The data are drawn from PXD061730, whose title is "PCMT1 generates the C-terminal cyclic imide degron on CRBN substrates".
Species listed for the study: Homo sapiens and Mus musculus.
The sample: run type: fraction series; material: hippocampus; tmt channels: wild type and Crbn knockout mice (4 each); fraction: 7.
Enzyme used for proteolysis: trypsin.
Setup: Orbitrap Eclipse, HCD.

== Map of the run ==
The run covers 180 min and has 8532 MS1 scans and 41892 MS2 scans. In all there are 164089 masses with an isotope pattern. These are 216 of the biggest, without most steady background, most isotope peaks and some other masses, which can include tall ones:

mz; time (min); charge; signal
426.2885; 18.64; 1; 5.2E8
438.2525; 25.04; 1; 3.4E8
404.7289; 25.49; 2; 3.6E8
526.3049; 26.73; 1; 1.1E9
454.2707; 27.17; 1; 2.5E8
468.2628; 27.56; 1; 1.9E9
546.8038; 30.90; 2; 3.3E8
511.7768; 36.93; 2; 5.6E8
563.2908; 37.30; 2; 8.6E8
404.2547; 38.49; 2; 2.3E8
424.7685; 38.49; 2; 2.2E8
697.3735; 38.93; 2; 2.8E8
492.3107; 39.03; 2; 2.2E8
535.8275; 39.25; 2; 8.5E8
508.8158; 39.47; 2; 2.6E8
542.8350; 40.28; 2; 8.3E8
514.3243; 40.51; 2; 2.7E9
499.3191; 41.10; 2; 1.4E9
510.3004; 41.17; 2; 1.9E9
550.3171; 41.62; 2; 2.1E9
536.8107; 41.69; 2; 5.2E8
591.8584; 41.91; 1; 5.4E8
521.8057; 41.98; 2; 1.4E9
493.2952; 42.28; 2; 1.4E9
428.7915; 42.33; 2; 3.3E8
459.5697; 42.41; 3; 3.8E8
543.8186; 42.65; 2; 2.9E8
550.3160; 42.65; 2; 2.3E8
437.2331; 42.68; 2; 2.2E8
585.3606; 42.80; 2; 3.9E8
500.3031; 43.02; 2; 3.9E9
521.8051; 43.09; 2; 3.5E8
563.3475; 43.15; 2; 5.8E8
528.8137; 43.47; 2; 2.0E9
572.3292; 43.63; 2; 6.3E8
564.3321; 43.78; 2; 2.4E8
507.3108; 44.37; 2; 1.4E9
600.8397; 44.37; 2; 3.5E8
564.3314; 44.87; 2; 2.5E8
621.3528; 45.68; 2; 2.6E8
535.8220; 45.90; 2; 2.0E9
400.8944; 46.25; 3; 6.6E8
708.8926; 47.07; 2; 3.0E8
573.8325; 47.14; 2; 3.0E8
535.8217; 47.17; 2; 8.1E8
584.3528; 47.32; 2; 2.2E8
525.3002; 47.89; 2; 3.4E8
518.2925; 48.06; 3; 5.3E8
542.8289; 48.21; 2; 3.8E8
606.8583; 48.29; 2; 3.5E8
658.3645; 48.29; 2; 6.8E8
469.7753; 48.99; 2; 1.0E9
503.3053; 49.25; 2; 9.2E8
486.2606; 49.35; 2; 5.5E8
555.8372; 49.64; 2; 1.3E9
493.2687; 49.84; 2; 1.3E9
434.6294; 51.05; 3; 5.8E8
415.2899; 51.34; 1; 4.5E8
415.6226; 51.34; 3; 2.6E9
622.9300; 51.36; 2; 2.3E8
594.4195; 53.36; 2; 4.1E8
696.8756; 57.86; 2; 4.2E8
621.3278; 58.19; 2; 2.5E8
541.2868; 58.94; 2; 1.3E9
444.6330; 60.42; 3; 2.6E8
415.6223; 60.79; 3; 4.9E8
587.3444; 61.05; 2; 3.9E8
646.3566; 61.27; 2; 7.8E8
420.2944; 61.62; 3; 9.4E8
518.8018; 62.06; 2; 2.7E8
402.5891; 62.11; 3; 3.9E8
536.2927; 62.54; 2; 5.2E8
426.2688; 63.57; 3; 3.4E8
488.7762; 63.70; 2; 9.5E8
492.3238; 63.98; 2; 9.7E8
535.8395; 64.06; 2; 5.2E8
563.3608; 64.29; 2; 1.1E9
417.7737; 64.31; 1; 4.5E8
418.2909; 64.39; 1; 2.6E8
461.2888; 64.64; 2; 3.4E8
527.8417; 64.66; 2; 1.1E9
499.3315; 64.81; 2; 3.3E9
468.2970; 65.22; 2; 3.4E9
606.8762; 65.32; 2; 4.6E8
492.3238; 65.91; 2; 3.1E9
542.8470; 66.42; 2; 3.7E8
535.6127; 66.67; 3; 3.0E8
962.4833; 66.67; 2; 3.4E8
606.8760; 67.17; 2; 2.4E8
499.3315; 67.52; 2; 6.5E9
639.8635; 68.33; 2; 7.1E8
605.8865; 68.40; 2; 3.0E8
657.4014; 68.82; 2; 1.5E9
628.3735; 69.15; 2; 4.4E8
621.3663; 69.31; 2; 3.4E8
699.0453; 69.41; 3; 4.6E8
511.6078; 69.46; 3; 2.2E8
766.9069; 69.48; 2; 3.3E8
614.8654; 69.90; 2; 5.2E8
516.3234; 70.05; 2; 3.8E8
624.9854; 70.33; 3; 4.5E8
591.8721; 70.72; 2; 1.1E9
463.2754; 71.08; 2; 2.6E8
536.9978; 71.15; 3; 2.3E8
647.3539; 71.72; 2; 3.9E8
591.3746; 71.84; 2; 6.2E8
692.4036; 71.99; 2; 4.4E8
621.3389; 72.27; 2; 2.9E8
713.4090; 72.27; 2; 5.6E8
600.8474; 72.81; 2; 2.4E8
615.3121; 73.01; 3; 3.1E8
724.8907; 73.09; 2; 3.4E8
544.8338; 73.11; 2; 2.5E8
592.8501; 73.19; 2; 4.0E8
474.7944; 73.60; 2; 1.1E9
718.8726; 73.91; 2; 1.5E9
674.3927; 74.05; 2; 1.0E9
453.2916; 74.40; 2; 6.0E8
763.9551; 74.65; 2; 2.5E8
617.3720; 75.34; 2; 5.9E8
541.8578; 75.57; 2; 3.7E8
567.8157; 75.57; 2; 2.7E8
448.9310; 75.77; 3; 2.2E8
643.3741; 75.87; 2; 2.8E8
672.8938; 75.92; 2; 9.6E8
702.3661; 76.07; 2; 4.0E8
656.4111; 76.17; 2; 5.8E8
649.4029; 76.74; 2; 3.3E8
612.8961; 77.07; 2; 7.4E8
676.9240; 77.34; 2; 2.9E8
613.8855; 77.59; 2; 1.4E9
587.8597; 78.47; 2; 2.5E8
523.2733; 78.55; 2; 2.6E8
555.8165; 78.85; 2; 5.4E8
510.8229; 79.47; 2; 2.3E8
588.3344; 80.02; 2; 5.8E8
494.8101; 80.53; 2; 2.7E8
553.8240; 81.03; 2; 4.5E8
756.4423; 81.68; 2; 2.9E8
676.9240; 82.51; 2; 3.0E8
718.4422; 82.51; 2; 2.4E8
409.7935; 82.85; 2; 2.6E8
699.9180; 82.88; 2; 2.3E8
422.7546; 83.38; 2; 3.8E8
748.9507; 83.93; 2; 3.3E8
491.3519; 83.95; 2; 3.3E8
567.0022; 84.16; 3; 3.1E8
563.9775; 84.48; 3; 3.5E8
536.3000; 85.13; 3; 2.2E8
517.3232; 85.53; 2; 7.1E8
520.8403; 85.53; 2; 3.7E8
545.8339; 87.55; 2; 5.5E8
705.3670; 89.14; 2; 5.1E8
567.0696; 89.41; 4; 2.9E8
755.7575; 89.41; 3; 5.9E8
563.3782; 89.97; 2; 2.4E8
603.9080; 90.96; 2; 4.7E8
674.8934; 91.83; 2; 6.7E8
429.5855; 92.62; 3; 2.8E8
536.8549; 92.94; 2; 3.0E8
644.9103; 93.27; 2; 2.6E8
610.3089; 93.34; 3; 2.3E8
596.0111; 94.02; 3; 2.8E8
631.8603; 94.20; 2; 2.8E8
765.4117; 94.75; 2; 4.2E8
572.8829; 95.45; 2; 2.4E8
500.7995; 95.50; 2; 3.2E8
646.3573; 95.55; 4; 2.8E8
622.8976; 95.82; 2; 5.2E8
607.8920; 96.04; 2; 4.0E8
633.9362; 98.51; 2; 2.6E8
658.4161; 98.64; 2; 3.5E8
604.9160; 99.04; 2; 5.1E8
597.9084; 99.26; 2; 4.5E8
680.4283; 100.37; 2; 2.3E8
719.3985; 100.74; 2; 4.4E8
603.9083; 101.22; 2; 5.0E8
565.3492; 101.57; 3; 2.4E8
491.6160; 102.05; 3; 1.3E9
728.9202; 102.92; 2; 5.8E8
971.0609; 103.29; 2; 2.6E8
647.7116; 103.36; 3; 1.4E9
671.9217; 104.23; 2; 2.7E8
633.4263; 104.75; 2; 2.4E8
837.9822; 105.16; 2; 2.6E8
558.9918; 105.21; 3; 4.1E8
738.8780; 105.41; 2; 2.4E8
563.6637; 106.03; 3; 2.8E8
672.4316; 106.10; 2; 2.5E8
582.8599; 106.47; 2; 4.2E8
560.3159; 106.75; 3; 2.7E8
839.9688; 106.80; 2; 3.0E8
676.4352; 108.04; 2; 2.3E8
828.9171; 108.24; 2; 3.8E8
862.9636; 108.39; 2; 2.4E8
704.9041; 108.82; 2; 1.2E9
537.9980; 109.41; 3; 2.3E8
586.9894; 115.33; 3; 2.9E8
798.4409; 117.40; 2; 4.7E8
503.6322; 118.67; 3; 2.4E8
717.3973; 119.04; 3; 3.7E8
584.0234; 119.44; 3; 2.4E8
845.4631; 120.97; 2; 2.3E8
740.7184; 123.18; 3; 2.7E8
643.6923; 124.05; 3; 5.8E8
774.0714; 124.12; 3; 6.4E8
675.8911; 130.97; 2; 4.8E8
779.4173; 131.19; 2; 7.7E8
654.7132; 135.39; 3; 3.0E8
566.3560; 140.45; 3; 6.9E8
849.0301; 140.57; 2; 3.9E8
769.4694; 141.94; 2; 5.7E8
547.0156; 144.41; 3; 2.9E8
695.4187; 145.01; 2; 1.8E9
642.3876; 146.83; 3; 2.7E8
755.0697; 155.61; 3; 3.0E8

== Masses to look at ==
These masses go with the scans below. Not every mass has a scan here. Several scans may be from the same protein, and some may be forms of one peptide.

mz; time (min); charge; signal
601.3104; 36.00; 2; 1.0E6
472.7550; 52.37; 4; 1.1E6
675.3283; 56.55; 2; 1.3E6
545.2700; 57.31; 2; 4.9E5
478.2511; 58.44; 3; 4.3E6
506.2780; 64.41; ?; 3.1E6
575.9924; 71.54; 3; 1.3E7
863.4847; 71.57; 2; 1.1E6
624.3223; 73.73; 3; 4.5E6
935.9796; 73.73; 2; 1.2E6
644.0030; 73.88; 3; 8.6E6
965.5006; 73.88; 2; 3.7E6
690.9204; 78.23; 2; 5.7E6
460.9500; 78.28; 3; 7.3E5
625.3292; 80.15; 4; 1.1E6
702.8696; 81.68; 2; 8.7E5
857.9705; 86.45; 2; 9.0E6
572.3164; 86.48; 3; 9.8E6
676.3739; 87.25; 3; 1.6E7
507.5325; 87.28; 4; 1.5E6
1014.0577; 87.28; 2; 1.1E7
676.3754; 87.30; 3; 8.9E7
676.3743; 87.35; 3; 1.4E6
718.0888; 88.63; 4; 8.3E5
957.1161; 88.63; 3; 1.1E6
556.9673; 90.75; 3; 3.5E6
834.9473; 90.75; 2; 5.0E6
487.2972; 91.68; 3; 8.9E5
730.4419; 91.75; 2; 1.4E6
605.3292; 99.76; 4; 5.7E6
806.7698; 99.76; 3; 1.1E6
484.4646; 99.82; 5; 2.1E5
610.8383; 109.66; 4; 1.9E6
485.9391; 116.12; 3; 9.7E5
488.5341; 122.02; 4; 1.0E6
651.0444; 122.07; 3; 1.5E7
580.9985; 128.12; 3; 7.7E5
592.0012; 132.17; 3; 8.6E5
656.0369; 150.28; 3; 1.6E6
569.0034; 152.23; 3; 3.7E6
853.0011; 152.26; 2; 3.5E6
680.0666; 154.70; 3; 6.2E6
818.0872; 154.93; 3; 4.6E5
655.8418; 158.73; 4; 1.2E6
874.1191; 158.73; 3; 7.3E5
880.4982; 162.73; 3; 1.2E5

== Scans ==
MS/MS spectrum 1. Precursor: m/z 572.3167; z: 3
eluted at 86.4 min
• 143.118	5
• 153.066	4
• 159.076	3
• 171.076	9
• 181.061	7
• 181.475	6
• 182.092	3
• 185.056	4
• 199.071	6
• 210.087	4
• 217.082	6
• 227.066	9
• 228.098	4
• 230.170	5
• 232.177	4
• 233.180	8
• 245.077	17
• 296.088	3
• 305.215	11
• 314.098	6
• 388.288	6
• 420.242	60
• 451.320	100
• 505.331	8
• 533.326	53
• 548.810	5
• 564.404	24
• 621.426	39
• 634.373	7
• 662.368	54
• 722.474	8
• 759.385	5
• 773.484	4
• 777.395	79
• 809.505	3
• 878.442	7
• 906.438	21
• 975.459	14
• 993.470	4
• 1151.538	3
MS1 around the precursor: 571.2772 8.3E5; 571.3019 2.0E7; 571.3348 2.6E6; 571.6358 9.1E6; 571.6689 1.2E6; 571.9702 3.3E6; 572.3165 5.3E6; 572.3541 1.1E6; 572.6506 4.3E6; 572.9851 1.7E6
Call: [TMTpro]-DIEDESTGLK[TMTpro], 0.99
From: Leukocyte elastase inhibitor A (Serpinb1a, Q9D154) (or a close relative)
Identified fragments:
internal-TG 159.076
internal-ES-18 199.071
internal-ES 217.082
internal-ED-18 227.066
internal-ED 245.077
cleaved tag 305.215
b1 420.242
y1 451.320
a2 505.331
b2 533.326
y2 564.404
y3 621.426
a3 634.373
b3 662.368
y4 722.474
b4-18 759.385
b4 777.395
y5 809.505
a5 878.442
b5 906.438
b6-18 975.459
b6 993.470
b8 1151.538

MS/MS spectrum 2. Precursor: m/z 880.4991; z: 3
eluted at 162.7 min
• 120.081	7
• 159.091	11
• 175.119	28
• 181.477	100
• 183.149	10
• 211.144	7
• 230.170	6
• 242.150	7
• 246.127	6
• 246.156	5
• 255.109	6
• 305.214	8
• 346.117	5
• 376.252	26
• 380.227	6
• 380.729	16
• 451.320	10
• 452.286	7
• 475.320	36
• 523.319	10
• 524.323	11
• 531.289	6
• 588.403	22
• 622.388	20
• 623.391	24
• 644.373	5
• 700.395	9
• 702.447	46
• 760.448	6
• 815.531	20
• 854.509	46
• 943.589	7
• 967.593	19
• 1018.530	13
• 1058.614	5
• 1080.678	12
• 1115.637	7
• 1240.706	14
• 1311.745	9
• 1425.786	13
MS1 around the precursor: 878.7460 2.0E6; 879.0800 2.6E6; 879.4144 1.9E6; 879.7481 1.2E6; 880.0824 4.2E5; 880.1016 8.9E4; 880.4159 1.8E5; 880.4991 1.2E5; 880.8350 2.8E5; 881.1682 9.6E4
Call: [TMTpro]-AVLNLQDGVNAC[Carbamidomethyl]ILPLLQIDR, 0.99
From: Transient receptor potential cation channel subfamily V member 2 (Trpv2, Q9WTR1)
Identified fragments:
y1 175.119
internal-LP-28 183.149
internal-LP 211.144
internal-LQ 242.150
cleaved tag 305.214
internal-NAC[Carbamidomethyl] 346.117
b1 376.252
internal-PLLQ 452.286
b2 475.320
y4 531.289
b3 588.403
y5 644.373
b4 702.447
b5 815.531
y7 854.509
b6 943.589
y8 967.593
b7 1058.614
y9 1080.678
b8 1115.637
y10 1240.706
y11 1311.745
y12 1425.786

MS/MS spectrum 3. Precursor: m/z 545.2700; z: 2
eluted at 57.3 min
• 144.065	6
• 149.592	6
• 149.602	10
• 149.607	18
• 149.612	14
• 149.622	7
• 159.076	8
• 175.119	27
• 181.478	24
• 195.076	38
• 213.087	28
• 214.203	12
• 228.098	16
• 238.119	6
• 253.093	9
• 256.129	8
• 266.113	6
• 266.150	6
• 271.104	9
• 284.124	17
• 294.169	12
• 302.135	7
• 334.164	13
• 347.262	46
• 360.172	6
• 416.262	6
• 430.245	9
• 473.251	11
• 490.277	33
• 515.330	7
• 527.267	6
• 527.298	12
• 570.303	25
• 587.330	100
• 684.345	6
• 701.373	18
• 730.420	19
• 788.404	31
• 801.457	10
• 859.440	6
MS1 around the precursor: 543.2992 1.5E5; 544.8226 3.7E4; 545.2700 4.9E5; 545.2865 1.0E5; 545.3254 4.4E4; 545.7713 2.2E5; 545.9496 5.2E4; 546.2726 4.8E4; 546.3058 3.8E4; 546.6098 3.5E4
Call: [Acetyl]-TSASNPPAFR, 0.99
From: Transient receptor potential cation channel subfamily V member 2 (Trpv2, Q9WTR1)
Identified fragments:
b1 144.065
internal-SA 159.076
y1 175.119
b2-18 213.087
internal-PPA 266.150
b3-18 284.124
y5^2 294.169
b3 302.135
y4-17 473.251
y4 490.277
y5-17 570.303
y5 587.330
y6-17 684.345
y6 701.373
y7 788.404
y8 859.440

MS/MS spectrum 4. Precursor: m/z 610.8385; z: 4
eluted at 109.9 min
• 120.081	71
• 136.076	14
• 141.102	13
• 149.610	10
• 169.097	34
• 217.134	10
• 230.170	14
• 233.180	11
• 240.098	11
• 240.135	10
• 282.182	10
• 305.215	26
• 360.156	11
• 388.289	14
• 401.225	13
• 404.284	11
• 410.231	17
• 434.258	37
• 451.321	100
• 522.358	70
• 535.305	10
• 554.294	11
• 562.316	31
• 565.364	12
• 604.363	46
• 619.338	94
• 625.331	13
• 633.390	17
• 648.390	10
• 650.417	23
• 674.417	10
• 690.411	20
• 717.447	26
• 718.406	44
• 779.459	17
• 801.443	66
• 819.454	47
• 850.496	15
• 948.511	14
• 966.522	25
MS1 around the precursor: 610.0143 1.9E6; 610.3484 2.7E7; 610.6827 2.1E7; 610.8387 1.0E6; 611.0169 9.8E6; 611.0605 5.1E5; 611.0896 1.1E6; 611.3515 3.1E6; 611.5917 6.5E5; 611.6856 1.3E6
Call: [TMTpro]-EQGVTFPAIGSQAAEQAK[TMTpro], 0.99
From: Signal transducing adapter molecule 1 (Stam, P70297)
Identified fragments:
F immonium 120.081
internal-PA-28 141.102
internal-PA 169.097
internal-PAI 282.182
cleaved tag 305.215
b1 434.258
y1 451.321
y2 522.358
internal-PAIGSQ 554.294
b2 562.316
b3 619.338
y3-17 633.390
y3 650.417
a4 690.411
b4 718.406
y4 779.459
b5-18 801.443
b5 819.454
y5 850.496
b6-18 948.511
b6 966.522

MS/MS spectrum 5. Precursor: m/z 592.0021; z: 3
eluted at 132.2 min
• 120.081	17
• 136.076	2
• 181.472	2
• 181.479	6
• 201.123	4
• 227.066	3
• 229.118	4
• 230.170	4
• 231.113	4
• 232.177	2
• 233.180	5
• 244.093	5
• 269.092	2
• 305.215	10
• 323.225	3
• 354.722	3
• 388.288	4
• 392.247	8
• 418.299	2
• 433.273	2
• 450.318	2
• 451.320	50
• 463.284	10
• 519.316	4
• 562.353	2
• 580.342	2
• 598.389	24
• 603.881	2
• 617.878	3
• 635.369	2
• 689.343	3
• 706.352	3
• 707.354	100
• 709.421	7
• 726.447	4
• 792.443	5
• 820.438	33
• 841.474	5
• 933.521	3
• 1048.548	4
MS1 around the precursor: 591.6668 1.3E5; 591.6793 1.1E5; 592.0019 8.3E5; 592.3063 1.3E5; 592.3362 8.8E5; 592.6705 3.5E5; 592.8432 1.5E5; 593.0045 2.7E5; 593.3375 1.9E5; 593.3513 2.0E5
Call: [TMTpro]-SAEDLLDQFK[TMTpro], 0.99
From: Cytoplasmic dynein 2 heavy chain 1 (Dync2h1, Q45VK7)
Identified fragments:
F immonium 120.081
internal-DL-28 201.123
internal-DL 229.118
internal-DQ 244.093
cleaved tag 305.215
b1 392.247
y1 451.320
b2 463.284
y2 598.389
b4-18 689.343
b4 707.354
y3-17 709.421
y3 726.447
a5 792.443
b5 820.438
y4 841.474
b6 933.521
b7 1048.548

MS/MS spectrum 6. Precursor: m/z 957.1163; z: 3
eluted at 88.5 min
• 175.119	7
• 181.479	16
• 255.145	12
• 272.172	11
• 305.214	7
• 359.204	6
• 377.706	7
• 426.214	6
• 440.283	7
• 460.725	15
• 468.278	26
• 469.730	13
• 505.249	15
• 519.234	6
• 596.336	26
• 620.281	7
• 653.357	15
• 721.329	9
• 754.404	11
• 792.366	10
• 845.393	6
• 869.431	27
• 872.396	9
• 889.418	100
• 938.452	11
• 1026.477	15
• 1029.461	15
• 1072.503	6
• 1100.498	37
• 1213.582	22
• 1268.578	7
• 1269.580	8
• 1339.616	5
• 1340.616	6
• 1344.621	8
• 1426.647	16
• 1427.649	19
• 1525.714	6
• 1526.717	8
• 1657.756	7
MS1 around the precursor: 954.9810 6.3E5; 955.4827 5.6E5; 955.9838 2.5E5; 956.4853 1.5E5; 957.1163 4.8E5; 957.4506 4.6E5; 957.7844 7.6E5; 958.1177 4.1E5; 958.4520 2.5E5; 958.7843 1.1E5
Call: [TMTpro]-YQGTDC[Carbamidomethyl]ALMVSANQHPATTC[Carbamidomethyl]SPR, 0.99
From: 5-oxoprolinase (Oplah, Q8K010)
Identified fragments:
y1 175.119
y2-17 255.145
y2 272.172
cleaved tag 305.214
y3 359.204
a1 440.283
b1 468.278
y4 519.234
b2 596.336
y5 620.281
b3 653.357
y6 721.329
b4 754.404
y7 792.366
b5 869.431
y8-17 872.396
y8 889.418
y9 1026.477
b6 1029.461
a7 1072.503
b7 1100.498
b8 1213.582
y11 1268.578
y11 isotope 1269.580
y12 1339.616
y12 isotope 1340.616
b9 1344.621
y13 1426.647
y13 isotope 1427.649
y14 1525.714
y14 isotope 1526.717

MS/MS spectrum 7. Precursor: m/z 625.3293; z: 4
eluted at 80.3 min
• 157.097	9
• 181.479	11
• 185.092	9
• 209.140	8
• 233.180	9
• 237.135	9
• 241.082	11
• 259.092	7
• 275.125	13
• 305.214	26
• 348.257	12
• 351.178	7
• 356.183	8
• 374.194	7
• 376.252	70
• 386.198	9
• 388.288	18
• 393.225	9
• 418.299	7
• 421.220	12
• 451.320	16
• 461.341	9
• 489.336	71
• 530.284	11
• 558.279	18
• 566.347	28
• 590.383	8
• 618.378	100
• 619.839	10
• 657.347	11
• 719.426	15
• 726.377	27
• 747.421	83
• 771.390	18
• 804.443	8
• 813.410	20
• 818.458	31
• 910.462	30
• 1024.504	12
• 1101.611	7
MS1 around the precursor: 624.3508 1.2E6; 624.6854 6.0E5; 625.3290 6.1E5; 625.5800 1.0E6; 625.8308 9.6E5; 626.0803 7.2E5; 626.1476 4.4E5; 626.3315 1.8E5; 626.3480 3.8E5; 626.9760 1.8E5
Call: [TMTpro]-AIEEAPSVHHVNPSC[Carbamidomethyl]K[TMTpro]D, 0.99
From: Prostaglandin E synthase 2 (Ptges2, Q8BWM0)
Identified fragments:
internal-PS-28 157.097
internal-PS 185.092
internal-VH-28 209.140
internal-VH 237.135
internal-EE-18 241.082
internal-EE 259.092
internal-HH 275.125
cleaved tag 305.214
a1 348.257
internal-HVN 351.178
internal-VHH 374.194
b1 376.252
internal-PSVH 421.220
a2 461.341
b2 489.336
b12^3 530.284
internal-PSVHH 558.279
y2 566.347
a3 590.383
b3 618.378
b9^2 619.839
internal-PSVHHV 657.347
a4 719.426
y3 726.377
b4 747.421
y4 813.410
b5 818.458
y5 910.462
y6 1024.504
b8 1101.611

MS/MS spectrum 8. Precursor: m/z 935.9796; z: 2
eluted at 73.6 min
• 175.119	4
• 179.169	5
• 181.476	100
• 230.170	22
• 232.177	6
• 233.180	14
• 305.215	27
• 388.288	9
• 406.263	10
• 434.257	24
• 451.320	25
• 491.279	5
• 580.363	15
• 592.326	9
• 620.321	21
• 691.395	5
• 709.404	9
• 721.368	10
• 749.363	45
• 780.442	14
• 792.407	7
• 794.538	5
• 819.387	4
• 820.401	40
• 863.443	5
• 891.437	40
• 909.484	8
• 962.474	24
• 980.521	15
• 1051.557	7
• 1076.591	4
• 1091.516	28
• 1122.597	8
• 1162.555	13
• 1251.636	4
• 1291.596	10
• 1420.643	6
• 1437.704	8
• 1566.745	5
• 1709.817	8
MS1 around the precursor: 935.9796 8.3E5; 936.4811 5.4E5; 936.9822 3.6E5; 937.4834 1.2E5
Call: [TMTpro]-EGEEAAAEAEEK[TMTpro], 0.99
From: Protein flightless-1 homolog (Flii, Q9JJ28)
Identified fragments:
cleaved tag 305.215
a1 406.263
b1 434.257
y1 451.320
b2 491.279
y2 580.363
a3 592.326
b3 620.321
y3-18 691.395
y3 709.404
a4 721.368
b4 749.363
y4 780.442
a5 792.407
b5 820.401
a6 863.443
b6 891.437
y5 909.484
b7 962.474
y6 980.521
y7 1051.557
b8 1091.516
y8 1122.597
b9 1162.555
y9 1251.636
b10 1291.596
b11 1420.643
y11 1437.704

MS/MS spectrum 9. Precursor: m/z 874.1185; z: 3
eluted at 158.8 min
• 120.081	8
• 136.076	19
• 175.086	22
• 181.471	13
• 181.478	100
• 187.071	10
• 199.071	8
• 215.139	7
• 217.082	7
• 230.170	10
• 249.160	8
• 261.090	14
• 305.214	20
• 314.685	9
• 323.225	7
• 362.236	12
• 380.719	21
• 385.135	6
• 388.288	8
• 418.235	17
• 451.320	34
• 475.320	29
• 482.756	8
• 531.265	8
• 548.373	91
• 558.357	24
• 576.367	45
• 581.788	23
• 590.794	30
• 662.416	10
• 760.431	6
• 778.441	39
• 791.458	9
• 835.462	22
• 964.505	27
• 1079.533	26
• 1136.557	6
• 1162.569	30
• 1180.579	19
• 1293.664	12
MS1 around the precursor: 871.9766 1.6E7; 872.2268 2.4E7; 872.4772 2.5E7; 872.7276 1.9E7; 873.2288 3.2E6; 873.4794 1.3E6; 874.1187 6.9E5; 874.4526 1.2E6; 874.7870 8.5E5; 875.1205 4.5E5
Call: [TMTpro]-GITW[Oxidation]GEDTLMEYLENPK[TMTpro], 0.90
From: Cytochrome c, somatic (Cycs, P62897)
Identified fragments:
Y immonium 136.076
internal-GE 187.071
internal-DT-18 199.071
internal-IT 215.139
internal-DT 217.082
internal-ME 261.090
cleaved tag 305.214
b1 362.236
y1 451.320
b2 475.320
y2 548.373
b3-18 558.357
b3 576.367
y3 662.416
b4-18 760.431
b4 778.441
y4 791.458
b5 835.462
b6 964.505
b7 1079.533
b8-18 1162.569
b8 1180.579
b9 1293.664

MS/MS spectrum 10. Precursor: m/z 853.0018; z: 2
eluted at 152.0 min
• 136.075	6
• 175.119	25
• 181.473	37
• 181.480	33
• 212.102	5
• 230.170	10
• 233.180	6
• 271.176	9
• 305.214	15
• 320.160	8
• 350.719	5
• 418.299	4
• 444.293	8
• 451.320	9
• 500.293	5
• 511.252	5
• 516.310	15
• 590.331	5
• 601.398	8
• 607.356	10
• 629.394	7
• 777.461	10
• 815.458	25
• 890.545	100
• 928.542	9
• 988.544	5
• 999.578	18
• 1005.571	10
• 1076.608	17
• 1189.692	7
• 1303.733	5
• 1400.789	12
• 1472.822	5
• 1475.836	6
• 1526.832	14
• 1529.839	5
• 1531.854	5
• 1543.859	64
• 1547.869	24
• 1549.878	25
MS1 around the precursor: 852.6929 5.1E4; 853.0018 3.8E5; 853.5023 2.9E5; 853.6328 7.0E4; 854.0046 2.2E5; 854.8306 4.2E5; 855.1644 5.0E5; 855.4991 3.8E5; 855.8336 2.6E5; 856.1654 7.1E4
Call: [TMTpro]-PNLADLAVYGVLR, 0.99
From: Prostaglandin E synthase 2 (Ptges2, Q8BWM0)
Identified fragments:
Y immonium 136.075
y1 175.119
y2-17 271.176
cleaved tag 305.214
internal-VYG 320.160
y4 444.293
b2 516.310
y5-17 590.331
a3 601.398
y5 607.356
b3 629.394
y7 777.461
b5 815.458
y8 890.545
b6 928.542
y9-17 988.544
b7 999.578
y9 1005.571
y10 1076.608
y11 1189.692
y12 1303.733

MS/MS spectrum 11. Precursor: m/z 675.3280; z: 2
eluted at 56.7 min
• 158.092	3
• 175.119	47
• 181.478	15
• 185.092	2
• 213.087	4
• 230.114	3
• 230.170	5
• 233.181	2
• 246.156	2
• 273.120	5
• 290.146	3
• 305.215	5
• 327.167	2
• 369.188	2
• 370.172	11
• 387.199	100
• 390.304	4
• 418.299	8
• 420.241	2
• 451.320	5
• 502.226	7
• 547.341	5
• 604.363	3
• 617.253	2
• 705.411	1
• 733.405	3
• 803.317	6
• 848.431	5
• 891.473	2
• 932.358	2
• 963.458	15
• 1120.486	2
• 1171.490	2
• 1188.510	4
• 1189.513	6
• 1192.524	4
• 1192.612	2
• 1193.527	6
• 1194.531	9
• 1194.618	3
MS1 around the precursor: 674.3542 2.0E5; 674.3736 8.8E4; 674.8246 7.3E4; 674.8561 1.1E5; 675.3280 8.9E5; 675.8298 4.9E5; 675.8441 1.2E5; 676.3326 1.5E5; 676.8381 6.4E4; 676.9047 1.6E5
Call: [TMTpro]-LEGEDDPDR, 0.99
From: Chromogranin-A (Chga, P26339)
Identified fragments:
y1-17 158.092
y1 175.119
internal-DP-28 185.092
internal-DP 213.087
y2-17 273.120
y2 290.146
cleaved tag 305.215
y3-18 369.188
y3-17 370.172
y3 387.199
a1 390.304
b1 418.299
y4 502.226
b2 547.341
b3 604.363
y5 617.253
a4 705.411
b4 733.405
y7 803.317
b5 848.431
y8 932.358
b6 963.458

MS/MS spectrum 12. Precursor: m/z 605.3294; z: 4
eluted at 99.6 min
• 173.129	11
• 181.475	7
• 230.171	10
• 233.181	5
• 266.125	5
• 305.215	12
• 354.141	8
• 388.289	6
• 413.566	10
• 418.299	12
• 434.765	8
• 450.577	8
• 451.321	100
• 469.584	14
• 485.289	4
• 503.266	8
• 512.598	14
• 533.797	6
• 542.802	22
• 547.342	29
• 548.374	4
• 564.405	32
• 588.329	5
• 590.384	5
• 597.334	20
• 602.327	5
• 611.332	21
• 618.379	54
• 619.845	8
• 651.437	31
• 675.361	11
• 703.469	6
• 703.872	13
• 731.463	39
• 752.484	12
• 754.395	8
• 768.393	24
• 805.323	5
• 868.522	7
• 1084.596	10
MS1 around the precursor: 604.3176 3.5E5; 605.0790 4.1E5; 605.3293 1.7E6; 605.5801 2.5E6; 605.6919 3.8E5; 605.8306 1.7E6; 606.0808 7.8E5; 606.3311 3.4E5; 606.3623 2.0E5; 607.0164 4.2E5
Call: [TMTpro]-LEAIHTDHQGEMTSLK[TMTpro], 0.99
From: CAP-Gly domain-containing linker protein 1 (Clip1, Q922J3)
Identified fragments:
internal-HQ 266.125
cleaved tag 305.215
internal-HTD 354.141
b1 418.299
b5^2 434.765
b9^3 450.577
y1 451.321
b10^3 469.584
b6^2 485.289
b11^3 512.598
b7-18^2 533.797
b7^2 542.802
b2 547.342
y2 564.405
a3 590.384
b8-18^2 602.327
b8^2 611.332
b3 618.379
y3 651.437
b9^2 675.361
a4 703.469
b10^2 703.872
b4 731.463
y4 752.484
b11^2 768.393
b5 868.522
b7 1084.596

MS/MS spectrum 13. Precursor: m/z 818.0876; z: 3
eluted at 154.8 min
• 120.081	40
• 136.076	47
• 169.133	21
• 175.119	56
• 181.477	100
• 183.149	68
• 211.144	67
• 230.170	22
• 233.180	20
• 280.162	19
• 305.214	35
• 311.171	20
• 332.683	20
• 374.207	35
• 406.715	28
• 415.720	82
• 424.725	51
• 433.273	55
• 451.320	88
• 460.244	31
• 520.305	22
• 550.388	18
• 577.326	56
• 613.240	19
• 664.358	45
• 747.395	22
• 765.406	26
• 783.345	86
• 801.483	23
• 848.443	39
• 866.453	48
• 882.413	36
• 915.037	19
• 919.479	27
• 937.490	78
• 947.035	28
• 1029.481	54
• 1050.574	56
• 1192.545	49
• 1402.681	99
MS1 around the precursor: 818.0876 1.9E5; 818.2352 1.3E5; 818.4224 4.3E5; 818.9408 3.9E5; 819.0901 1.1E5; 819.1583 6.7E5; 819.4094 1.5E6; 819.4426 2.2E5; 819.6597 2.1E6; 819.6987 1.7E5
Call: [TMTpro]-QSGSTTALPLYFVGLYC[Carbamidomethyl]DR, 0.99
From: Large ribosomal subunit protein mL44 (Mrpl44, Q9CY73)
Identified fragments:
F immonium 120.081
Y immonium 136.076
y1 175.119
internal-LP-28 183.149
internal-LP 211.144
cleaved tag 305.214
internal-PLY 374.207
b1 433.273
b2 520.305
b3 577.326
y4 613.240
b4 664.358
b5-18 747.395
b5 765.406
y6 783.345
b6-18 848.443
b6 866.453
y7 882.413
b7-18 919.479
b7 937.490
y8 1029.481
b8 1050.574
y9 1192.545
y11 1402.681

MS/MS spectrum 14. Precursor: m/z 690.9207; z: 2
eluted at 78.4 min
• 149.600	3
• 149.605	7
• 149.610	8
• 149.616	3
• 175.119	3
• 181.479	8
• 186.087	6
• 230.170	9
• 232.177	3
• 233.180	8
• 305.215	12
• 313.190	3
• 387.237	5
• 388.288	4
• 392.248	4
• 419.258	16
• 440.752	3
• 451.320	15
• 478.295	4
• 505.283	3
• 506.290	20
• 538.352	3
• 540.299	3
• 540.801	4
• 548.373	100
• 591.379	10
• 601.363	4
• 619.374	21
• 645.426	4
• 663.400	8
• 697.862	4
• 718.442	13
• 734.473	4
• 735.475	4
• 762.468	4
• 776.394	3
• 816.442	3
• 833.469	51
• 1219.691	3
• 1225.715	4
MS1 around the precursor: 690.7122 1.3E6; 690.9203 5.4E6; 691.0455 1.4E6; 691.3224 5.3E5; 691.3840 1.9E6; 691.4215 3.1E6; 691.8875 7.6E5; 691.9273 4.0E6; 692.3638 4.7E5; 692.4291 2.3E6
Call: [TMTpro]-NSIVDPK[TMTpro], 0.99
From: 1-phosphatidylinositol 4,5-bisphosphate phosphodiesterase delta-1 (Plcd1, Q8R3B1)
Identified fragments:
cleaved tag 305.215
b1 419.258
y1 451.320
a2 478.295
b2 506.290
y2 548.373
a3 591.379
b3-18 601.363
b3 619.374
y3 663.400
b4 718.442
y4 762.468
b5-17 816.442
b5 833.469

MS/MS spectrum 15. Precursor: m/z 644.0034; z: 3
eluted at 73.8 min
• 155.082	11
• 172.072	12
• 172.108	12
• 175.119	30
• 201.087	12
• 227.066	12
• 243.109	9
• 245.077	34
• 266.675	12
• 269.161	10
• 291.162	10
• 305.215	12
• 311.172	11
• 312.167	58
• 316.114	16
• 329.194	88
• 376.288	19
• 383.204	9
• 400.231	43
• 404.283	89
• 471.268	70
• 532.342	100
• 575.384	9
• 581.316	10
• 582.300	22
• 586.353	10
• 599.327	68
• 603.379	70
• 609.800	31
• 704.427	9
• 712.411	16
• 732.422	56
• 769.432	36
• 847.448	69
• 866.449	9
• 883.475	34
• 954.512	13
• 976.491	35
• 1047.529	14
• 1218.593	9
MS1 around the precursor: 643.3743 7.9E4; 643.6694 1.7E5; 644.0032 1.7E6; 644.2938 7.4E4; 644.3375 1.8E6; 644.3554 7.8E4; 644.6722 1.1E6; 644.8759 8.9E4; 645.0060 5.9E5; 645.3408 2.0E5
Call: [TMTpro]-VQAEDEANGLQAAPGR, 0.99
From: CAP-Gly domain-containing linker protein 1 (Clip1, Q922J3)
Identified fragments:
internal-PG 155.082
internal-NG 172.072
y1 175.119
internal-AE 201.087
internal-ED-18 227.066
internal-ANG 243.109
internal-ED 245.077
cleaved tag 305.215
y3-17 312.167
internal-AED 316.114
y3 329.194
a1 376.288
y4-17 383.204
y4 400.231
b1 404.283
y5 471.268
b2 532.342
a3 575.384
y6-17 582.300
b3-17 586.353
y6 599.327
b3 603.379
a4 704.427
y7 712.411
b4 732.422
y8 769.432
b5 847.448
y9-17 866.449
y9 883.475
y10 954.512
b6 976.491
b7 1047.529
b9 1218.593

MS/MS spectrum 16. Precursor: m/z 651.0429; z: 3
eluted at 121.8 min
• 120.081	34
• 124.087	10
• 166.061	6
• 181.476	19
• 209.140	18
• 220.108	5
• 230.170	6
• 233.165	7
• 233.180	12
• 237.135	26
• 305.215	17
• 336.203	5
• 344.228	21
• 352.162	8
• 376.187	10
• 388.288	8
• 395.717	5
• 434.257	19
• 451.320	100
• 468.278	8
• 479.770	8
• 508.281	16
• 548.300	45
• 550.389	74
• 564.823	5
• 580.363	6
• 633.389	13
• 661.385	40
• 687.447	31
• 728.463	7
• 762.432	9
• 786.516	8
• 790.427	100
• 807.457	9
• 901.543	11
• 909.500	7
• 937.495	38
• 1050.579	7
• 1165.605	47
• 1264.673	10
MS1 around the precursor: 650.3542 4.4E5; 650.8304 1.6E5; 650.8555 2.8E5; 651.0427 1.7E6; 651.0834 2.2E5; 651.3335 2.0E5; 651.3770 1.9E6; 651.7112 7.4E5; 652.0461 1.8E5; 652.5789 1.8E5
Call: [TMTpro]-ENLEFIDVHVK[TMTpro], 0.99
From: Leukocyte elastase inhibitor A (Serpinb1a, Q9D154)
Identified fragments:
F immonium 120.081
internal-VH-28 209.140
internal-VH 237.135
cleaved tag 305.215
internal-VHV 336.203
y3^2 344.228
internal-DVH 352.162
internal-FID 376.187
b1 434.257
y1 451.320
b2 548.300
y2 550.389
a3 633.389
b3 661.385
y3 687.447
a4 762.432
y4 786.516
b4 790.427
y5 901.543
a5 909.500
b5 937.495
b6 1050.579
b7 1165.605
b8 1264.673

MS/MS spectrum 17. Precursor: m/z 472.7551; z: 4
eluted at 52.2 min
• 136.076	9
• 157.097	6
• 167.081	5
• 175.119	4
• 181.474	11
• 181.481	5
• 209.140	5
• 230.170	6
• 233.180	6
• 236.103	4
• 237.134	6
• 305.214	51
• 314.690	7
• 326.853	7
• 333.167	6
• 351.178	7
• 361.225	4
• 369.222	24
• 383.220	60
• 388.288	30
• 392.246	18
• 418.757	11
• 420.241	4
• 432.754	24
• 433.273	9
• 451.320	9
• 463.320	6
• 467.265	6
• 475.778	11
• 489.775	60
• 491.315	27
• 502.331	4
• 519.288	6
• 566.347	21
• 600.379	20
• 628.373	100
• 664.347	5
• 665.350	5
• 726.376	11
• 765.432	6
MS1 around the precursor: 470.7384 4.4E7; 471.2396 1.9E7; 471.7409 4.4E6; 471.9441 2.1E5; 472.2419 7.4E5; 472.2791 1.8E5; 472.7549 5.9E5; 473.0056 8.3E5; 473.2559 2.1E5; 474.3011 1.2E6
Compared with scan 7, the neutral mass is about 610.30 Da lighter. The peaks in common include scan 7's y2 and y3. Shifted by that mass, divided by the ion's charge: that scan's b8 to 491.315 (b2 here), b9^2 to 314.690 (b3^2 here), b12^3 to 326.853 (b6^3 here).
Call: [TMTpro]-SVHHVNPSC[Carbamidomethyl]K[TMTpro]D, 0.99
From: Prostaglandin E synthase 2 (Ptges2, Q8BWM0)
Identified fragments:
internal-VH-28 209.140
internal-VH 237.134
cleaved tag 305.214
b3^2 314.690
b6^3 326.853
internal-HVN 351.178
b4^2 383.220
b1 392.246
b5^2 432.754
a2 463.320
b6^2 489.775
b2 491.315
y2 566.347
a3 600.379
b3 628.373
y3 726.376
b4 765.432

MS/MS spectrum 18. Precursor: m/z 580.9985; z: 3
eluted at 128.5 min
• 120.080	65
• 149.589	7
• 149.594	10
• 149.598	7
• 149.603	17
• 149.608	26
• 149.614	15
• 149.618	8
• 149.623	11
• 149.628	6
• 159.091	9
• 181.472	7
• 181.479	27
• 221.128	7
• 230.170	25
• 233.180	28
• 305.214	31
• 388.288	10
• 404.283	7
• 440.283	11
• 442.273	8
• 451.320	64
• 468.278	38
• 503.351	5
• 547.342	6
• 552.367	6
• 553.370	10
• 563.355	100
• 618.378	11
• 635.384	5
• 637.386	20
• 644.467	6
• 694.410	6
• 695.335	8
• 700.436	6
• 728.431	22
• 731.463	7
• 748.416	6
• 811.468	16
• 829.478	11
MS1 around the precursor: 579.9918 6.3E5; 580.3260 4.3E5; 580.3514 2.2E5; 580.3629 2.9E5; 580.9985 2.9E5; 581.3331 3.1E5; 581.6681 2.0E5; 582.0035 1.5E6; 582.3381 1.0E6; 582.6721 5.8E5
Call: unassigned

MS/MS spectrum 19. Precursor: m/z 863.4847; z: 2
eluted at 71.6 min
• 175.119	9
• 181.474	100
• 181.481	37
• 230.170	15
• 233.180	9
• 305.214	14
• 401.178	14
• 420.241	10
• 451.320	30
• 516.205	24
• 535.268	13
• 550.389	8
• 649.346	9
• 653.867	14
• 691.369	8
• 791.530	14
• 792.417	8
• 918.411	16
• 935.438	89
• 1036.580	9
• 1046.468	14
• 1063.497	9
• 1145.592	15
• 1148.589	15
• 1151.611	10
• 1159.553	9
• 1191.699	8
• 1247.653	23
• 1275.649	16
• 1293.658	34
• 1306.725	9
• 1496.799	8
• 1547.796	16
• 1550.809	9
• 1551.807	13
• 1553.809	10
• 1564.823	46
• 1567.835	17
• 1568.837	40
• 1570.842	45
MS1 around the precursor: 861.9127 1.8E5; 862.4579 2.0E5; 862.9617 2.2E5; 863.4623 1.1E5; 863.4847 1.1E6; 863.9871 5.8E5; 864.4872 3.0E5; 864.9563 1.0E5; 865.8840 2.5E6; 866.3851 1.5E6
Call: [TMTpro]-DDREDQLVK[TMTpro], 0.99
From: CAP-Gly domain-containing linker protein 1 (Clip1, Q922J3)
Identified fragments:
cleaved tag 305.214
internal-DRE 401.178
b1 420.241
y1 451.320
internal-DRED 516.205
b2 535.268
y2 550.389
y8^2 653.867
b3 691.369
y4 791.530
b5-17 918.411
b5 935.438
b6-17 1046.468
b6 1063.497
b7-17 1159.553
y7 1191.699
a8 1247.653
b8 1275.649
y8 1306.725

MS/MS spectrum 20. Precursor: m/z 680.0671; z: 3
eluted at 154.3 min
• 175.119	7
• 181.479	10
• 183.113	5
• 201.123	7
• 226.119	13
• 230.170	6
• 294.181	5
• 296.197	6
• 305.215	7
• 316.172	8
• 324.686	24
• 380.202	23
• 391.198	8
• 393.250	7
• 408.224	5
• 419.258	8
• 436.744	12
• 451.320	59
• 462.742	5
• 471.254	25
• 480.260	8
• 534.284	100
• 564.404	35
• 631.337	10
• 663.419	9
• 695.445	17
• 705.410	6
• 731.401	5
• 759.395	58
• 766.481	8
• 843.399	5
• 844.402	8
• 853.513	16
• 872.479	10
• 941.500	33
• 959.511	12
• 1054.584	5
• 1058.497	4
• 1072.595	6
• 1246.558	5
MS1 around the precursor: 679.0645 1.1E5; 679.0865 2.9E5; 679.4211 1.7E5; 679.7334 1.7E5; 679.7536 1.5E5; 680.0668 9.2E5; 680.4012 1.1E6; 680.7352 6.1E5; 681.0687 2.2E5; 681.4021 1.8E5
Call: [TMTpro]-NDPQLSLISAMIK[TMTpro], 0.99
From: Signal transducing adapter molecule 1 (Stam, P70297)
Identified fragments:
internal-LS-18 183.113
internal-LS 201.123
internal-PQ 226.119
cleaved tag 305.215
b1 419.258
y1 451.320
b2 534.284
y2 564.404
b3 631.337
y3 695.445
a4 731.401
b4 759.395
y4 766.481
y5 853.513
b5 872.479
b6-18 941.500
b6 959.511
b7-18 1054.584
b7 1072.595

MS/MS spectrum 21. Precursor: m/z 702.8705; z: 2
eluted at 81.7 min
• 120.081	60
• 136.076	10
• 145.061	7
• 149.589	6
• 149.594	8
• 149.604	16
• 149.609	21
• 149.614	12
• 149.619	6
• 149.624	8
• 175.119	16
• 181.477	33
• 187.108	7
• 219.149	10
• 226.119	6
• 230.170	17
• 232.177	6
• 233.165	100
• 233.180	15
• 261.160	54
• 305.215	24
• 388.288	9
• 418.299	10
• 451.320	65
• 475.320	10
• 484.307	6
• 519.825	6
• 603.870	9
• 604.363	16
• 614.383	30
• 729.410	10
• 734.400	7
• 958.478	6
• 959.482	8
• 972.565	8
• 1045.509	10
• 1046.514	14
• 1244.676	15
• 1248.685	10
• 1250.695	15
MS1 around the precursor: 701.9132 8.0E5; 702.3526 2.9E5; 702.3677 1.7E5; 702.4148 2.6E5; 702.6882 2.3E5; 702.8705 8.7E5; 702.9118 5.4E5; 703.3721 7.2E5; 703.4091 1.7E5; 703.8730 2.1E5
Call: no peptide assigned

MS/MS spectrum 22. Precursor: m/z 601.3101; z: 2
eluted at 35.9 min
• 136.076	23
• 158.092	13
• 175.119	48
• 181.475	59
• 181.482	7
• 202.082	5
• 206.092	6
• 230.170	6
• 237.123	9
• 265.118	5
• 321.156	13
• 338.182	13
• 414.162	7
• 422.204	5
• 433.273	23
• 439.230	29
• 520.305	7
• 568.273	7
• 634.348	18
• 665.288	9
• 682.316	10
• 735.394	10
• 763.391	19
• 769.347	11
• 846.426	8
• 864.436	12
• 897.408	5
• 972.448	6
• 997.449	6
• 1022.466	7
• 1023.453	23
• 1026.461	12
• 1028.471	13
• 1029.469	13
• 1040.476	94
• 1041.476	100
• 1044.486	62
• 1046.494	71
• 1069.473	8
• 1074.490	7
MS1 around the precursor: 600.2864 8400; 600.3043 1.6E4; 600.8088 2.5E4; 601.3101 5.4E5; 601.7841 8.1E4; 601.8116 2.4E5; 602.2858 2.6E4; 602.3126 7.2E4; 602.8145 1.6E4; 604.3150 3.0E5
Call: [TMTpro]-QSNETYR, 0.99
From: RNA-binding protein 6 (RBM6, P78332, Homo sapiens)
Identified fragments:
Y immonium 136.076
y1-17 158.092
y1 175.119
y2-17 321.156
y2 338.182
y3-17 422.204
b1 433.273
y3 439.230
b2 520.305
y4 568.273
b3 634.348
y5-17 665.288
y5 682.316
a4 735.394
b4 763.391
y6 769.347
b5-18 846.426
b5 864.436

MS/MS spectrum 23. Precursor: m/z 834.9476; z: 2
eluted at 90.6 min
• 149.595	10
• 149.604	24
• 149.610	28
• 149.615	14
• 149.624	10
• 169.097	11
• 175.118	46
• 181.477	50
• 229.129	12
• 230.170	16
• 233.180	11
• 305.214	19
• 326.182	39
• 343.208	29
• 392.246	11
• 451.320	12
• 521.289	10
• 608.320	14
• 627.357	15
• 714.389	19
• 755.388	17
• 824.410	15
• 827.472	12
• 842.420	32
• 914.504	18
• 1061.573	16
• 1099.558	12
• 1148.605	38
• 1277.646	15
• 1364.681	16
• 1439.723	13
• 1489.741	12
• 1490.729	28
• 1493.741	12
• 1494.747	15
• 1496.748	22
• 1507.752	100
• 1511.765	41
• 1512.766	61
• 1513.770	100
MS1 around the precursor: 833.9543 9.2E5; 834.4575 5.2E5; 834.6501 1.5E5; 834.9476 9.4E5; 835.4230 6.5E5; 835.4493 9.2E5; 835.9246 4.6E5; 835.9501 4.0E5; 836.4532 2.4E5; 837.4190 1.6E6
Call: [TMTpro]-SESFSISGVQPAR, 0.99
From: Traf2 and NCK-interacting protein kinase (Tnik, P83510)
Identified fragments:
y1 175.118
y2-17 229.129
cleaved tag 305.214
y3-17 326.182
y3 343.208
b1 392.246
b2 521.289
b3 608.320
y6 627.357
y7 714.389
b4 755.388
b5-18 824.410
y8 827.472
b5 842.420
y9 914.504
y10 1061.573
b8 1099.558
y11 1148.605
y12 1277.646

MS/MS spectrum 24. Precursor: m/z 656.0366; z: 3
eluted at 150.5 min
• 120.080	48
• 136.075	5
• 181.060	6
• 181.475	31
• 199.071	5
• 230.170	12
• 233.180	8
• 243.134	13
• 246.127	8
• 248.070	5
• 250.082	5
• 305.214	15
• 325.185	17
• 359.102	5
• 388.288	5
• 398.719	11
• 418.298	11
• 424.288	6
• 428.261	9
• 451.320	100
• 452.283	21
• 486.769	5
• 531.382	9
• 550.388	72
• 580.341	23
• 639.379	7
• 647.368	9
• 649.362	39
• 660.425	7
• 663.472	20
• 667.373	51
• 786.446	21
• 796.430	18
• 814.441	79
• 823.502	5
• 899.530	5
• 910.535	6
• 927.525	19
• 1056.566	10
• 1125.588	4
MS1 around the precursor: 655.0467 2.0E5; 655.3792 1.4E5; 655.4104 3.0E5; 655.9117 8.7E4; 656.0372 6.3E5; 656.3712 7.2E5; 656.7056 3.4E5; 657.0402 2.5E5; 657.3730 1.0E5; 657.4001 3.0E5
Call: [TMTpro]-FQSFIESC[Carbamidomethyl]LVK[TMTpro], 0.99
From: Traf2 and NCK-interacting protein kinase (Tnik, P83510)
Identified fragments:
F immonium 120.080
internal-IE 243.134
internal-SC[Carbamidomethyl] 248.070
cleaved tag 305.214
a1 424.288
y1 451.320
b1 452.283
y2 550.388
b2 580.341
a3 639.379
b3-18 649.362
y3 663.472
b3 667.373
a4 786.446
b4-18 796.430
b4 814.441
y4 823.502
a5 899.530
y5 910.535
b5 927.525
b6 1056.566
b7-18 1125.588

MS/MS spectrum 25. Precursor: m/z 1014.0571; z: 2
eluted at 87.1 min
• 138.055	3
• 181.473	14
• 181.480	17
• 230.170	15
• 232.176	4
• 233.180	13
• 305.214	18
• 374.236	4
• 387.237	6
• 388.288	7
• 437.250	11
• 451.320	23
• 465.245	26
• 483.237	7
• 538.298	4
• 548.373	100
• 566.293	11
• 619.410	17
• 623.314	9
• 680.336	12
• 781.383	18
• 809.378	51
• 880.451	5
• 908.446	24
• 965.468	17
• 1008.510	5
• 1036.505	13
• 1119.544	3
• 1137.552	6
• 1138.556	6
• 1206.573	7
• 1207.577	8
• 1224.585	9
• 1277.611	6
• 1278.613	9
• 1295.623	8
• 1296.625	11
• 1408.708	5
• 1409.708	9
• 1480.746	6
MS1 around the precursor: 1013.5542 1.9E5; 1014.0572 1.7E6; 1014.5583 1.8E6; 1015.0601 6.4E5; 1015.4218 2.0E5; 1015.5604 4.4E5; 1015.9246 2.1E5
Call: [TMTpro]-C[Carbamidomethyl]TGGEVGATSALAPK[TMTpro], 0.99
From: Large ribosomal subunit protein uL11 (Rpl12, P35979)
Identified fragments:
cleaved tag 305.214
a1 437.250
y1 451.320
b1 465.245
a2 538.298
y2 548.373
b2 566.293
y3 619.410
b3 623.314
b4 680.336
a5 781.383
b5 809.378
a6 880.451
b6 908.446
b7 965.468
a8 1008.510
b8 1036.505
b9-18 1119.544
b9 1137.552
b9 isotope 1138.556
b10-18 1206.573
b10-18 isotope 1207.577
b10 1224.585
b11-18 1277.611
b11-18 isotope 1278.613
b11 1295.623
b11 isotope 1296.625
b12 1408.708
b12 isotope 1409.708

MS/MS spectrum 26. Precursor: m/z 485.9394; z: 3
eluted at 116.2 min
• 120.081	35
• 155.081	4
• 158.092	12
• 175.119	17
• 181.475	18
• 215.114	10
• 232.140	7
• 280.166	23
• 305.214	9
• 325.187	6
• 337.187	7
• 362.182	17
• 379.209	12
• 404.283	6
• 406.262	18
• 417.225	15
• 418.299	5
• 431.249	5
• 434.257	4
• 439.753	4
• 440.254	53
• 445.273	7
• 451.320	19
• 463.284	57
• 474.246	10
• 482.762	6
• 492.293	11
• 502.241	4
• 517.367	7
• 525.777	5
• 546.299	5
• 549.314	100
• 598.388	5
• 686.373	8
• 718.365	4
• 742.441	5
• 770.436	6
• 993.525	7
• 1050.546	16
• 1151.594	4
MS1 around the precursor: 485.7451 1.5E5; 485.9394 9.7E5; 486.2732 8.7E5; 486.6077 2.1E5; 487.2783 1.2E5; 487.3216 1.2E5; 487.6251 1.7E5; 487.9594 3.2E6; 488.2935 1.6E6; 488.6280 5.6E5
Call: [TMTpro]-TGPN[Ammonia-loss]LHGLFGR, 0.70 / another sequence or form, 0.30
From: Cytochrome c, somatic (Cycs, P62897), if the peptide is right
Identified fragments:
F immonium 120.081
internal-GP 155.081
y1-17 158.092
y1 175.119
y2-17 215.114
y2 232.140
cleaved tag 305.214
y3-17 362.182
y3 379.209
b1 406.262
b2-18 445.273
b2 463.284
b7-17^2 474.246
b7^2 482.762
y4 492.293
internal-PN[Ammonia-loss]LHG 502.241
y10^2 525.777
y5 549.314
y6 686.373
a5 742.441
b5 770.436
y9 993.525
y10 1050.546

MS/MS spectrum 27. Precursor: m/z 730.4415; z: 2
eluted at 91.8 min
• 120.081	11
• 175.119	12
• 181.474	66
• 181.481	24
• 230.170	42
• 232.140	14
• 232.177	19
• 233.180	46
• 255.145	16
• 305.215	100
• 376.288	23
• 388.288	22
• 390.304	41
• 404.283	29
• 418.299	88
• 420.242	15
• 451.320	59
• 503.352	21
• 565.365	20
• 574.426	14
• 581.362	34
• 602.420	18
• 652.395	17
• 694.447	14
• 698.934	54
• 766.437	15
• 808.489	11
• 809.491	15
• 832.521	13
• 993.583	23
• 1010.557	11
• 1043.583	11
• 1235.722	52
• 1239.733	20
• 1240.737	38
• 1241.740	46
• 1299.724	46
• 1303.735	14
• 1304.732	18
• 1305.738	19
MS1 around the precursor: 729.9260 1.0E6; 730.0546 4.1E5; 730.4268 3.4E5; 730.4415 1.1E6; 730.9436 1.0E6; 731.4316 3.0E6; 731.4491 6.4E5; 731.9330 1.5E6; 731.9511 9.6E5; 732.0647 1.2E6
Call: [TMTpro]-LYLNSNK[TMTpro], 0.99
From: Protein flightless-1 homolog (Flii, Q9JJ28)
Identified fragments:
cleaved tag 305.215
a1 390.304
b1 418.299
y1 451.320
y2 565.365
b2 581.362
y3 652.395
b3 694.447
y4 766.437
b4 808.489

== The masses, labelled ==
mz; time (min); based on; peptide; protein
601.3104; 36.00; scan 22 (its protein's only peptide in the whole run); [TMTpro]-QSNETYR; RBM6 (rests on one peptide)
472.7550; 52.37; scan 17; [TMTpro]-SVHHVNPSC[Carbamidomethyl]K[TMTpro]D; Ptges2
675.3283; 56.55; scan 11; [TMTpro]-LEGEDDPDR; Chga
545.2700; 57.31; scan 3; [Acetyl]-TSASNPPAFR; Trpv2
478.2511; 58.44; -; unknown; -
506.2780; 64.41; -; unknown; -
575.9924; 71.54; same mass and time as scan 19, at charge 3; [TMTpro]-DDREDQLVK[TMTpro]; Clip1
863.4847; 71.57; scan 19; [TMTpro]-DDREDQLVK[TMTpro]; Clip1
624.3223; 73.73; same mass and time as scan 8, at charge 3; [TMTpro]-EGEEAAAEAEEK[TMTpro]; Flii
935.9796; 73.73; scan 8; [TMTpro]-EGEEAAAEAEEK[TMTpro]; Flii
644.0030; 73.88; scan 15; [TMTpro]-VQAEDEANGLQAAPGR; Clip1
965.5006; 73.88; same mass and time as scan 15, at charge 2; [TMTpro]-VQAEDEANGLQAAPGR; Clip1
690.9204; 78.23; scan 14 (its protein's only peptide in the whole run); [TMTpro]-NSIVDPK[TMTpro]; Plcd1 (rests on one peptide)
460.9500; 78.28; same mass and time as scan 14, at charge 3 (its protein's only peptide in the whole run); [TMTpro]-NSIVDPK[TMTpro]; Plcd1 (rests on one peptide)
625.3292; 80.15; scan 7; [TMTpro]-AIEEAPSVHHVNPSC[Carbamidomethyl]K[TMTpro]D; Ptges2
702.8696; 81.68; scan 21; unknown; -
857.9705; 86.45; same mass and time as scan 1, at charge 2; [TMTpro]-DIEDESTGLK[TMTpro]; Serpinb1a (or a close relative)
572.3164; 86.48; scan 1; [TMTpro]-DIEDESTGLK[TMTpro]; Serpinb1a (or a close relative)
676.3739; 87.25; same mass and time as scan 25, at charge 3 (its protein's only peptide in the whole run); [TMTpro]-C[Carbamidomethyl]TGGEVGATSALAPK[TMTpro]; Rpl12 (rests on one peptide)
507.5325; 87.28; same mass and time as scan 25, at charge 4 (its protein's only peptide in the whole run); [TMTpro]-C[Carbamidomethyl]TGGEVGATSALAPK[TMTpro]; Rpl12 (rests on one peptide)
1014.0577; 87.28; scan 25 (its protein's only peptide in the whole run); [TMTpro]-C[Carbamidomethyl]TGGEVGATSALAPK[TMTpro]; Rpl12 (rests on one peptide)
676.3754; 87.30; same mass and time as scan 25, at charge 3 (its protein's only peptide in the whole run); [TMTpro]-C[Carbamidomethyl]TGGEVGATSALAPK[TMTpro]; Rpl12 (rests on one peptide)
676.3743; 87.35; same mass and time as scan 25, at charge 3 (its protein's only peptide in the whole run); [TMTpro]-C[Carbamidomethyl]TGGEVGATSALAPK[TMTpro]; Rpl12 (rests on one peptide)
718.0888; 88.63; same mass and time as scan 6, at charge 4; [TMTpro]-YQGTDC[Carbamidomethyl]ALMVSANQHPATTC[Carbamidomethyl]SPR; Oplah
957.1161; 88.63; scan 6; [TMTpro]-YQGTDC[Carbamidomethyl]ALMVSANQHPATTC[Carbamidomethyl]SPR; Oplah
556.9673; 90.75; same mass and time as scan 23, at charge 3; [TMTpro]-SESFSISGVQPAR; Tnik
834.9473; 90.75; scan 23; [TMTpro]-SESFSISGVQPAR; Tnik
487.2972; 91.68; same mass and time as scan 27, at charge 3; [TMTpro]-LYLNSNK[TMTpro]; Flii
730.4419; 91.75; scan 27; [TMTpro]-LYLNSNK[TMTpro]; Flii
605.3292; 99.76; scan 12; [TMTpro]-LEAIHTDHQGEMTSLK[TMTpro]; Clip1
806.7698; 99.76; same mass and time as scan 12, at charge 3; [TMTpro]-LEAIHTDHQGEMTSLK[TMTpro]; Clip1
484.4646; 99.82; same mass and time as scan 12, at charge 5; [TMTpro]-LEAIHTDHQGEMTSLK[TMTpro]; Clip1
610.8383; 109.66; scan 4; [TMTpro]-EQGVTFPAIGSQAAEQAK[TMTpro]; Stam
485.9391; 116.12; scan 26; [TMTpro]-TGPN[Ammonia-loss]LHGLFGR (uncertain); Cycs, if the peptide is right
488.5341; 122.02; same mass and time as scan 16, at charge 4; [TMTpro]-ENLEFIDVHVK[TMTpro]; Serpinb1a
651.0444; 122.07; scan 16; [TMTpro]-ENLEFIDVHVK[TMTpro]; Serpinb1a
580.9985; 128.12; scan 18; unknown; -
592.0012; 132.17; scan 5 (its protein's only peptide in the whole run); [TMTpro]-SAEDLLDQFK[TMTpro]; Dync2h1 (rests on one peptide)
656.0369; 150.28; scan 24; [TMTpro]-FQSFIESC[Carbamidomethyl]LVK[TMTpro]; Tnik
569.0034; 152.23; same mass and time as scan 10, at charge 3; [TMTpro]-PNLADLAVYGVLR; Ptges2
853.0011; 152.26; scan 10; [TMTpro]-PNLADLAVYGVLR; Ptges2
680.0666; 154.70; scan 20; [TMTpro]-NDPQLSLISAMIK[TMTpro]; Stam
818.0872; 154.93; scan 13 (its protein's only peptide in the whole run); [TMTpro]-QSGSTTALPLYFVGLYC[Carbamidomethyl]DR; Mrpl44 (rests on one peptide)
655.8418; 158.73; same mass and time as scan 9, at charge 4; [TMTpro]-GITW[Oxidation]GEDTLMEYLENPK[TMTpro]; Cycs
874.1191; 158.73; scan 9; [TMTpro]-GITW[Oxidation]GEDTLMEYLENPK[TMTpro]; Cycs
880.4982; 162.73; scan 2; [TMTpro]-AVLNLQDGVNAC[Carbamidomethyl]ILPLLQIDR; Trpv2

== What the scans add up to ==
- Scans 1 and 16: 2 peptides of Leukocyte elastase inhibitor A (Serpinb1a, Q9D154). These scans cover residues 235-244 and 262-272 of its 379 residues. 1 of the peptides could also come from a close relative.
- Scans 2 and 3: 2 peptides of Transient receptor potential cation channel subfamily V member 2 (Trpv2, Q9WTR1). These scans cover residues 2-11 and 119-139 of its 756 residues.
- Scans 4 and 20: 2 peptides of Signal transducing adapter molecule 1 (Stam, P70297). These scans cover residues 121-133 and 137-154 of its 548 residues.
- Scans 7, 10 and 17: 3 peptides of Prostaglandin E synthase 2 (Ptges2, Q8BWM0). These scans cover residues 329-341 and 368-384 of its 384 residues.
- Scans 8 and 27: 2 peptides of Protein flightless-1 homolog (Flii, Q9JJ28). These scans cover residues 297-303 and 965-976 of its 1271 residues.
- Scans 12, 15 and 19: 3 peptides of CAP-Gly domain-containing linker protein 1 (Clip1, Q922J3). These scans cover residues 128-143, 512-527 and 866-874 of its 1391 residues.
- Scans 23 and 24: 2 peptides of Traf2 and NCK-interacting protein kinase (Tnik, P83510). These scans cover residues 262-272 and 539-551 of its 1323 residues.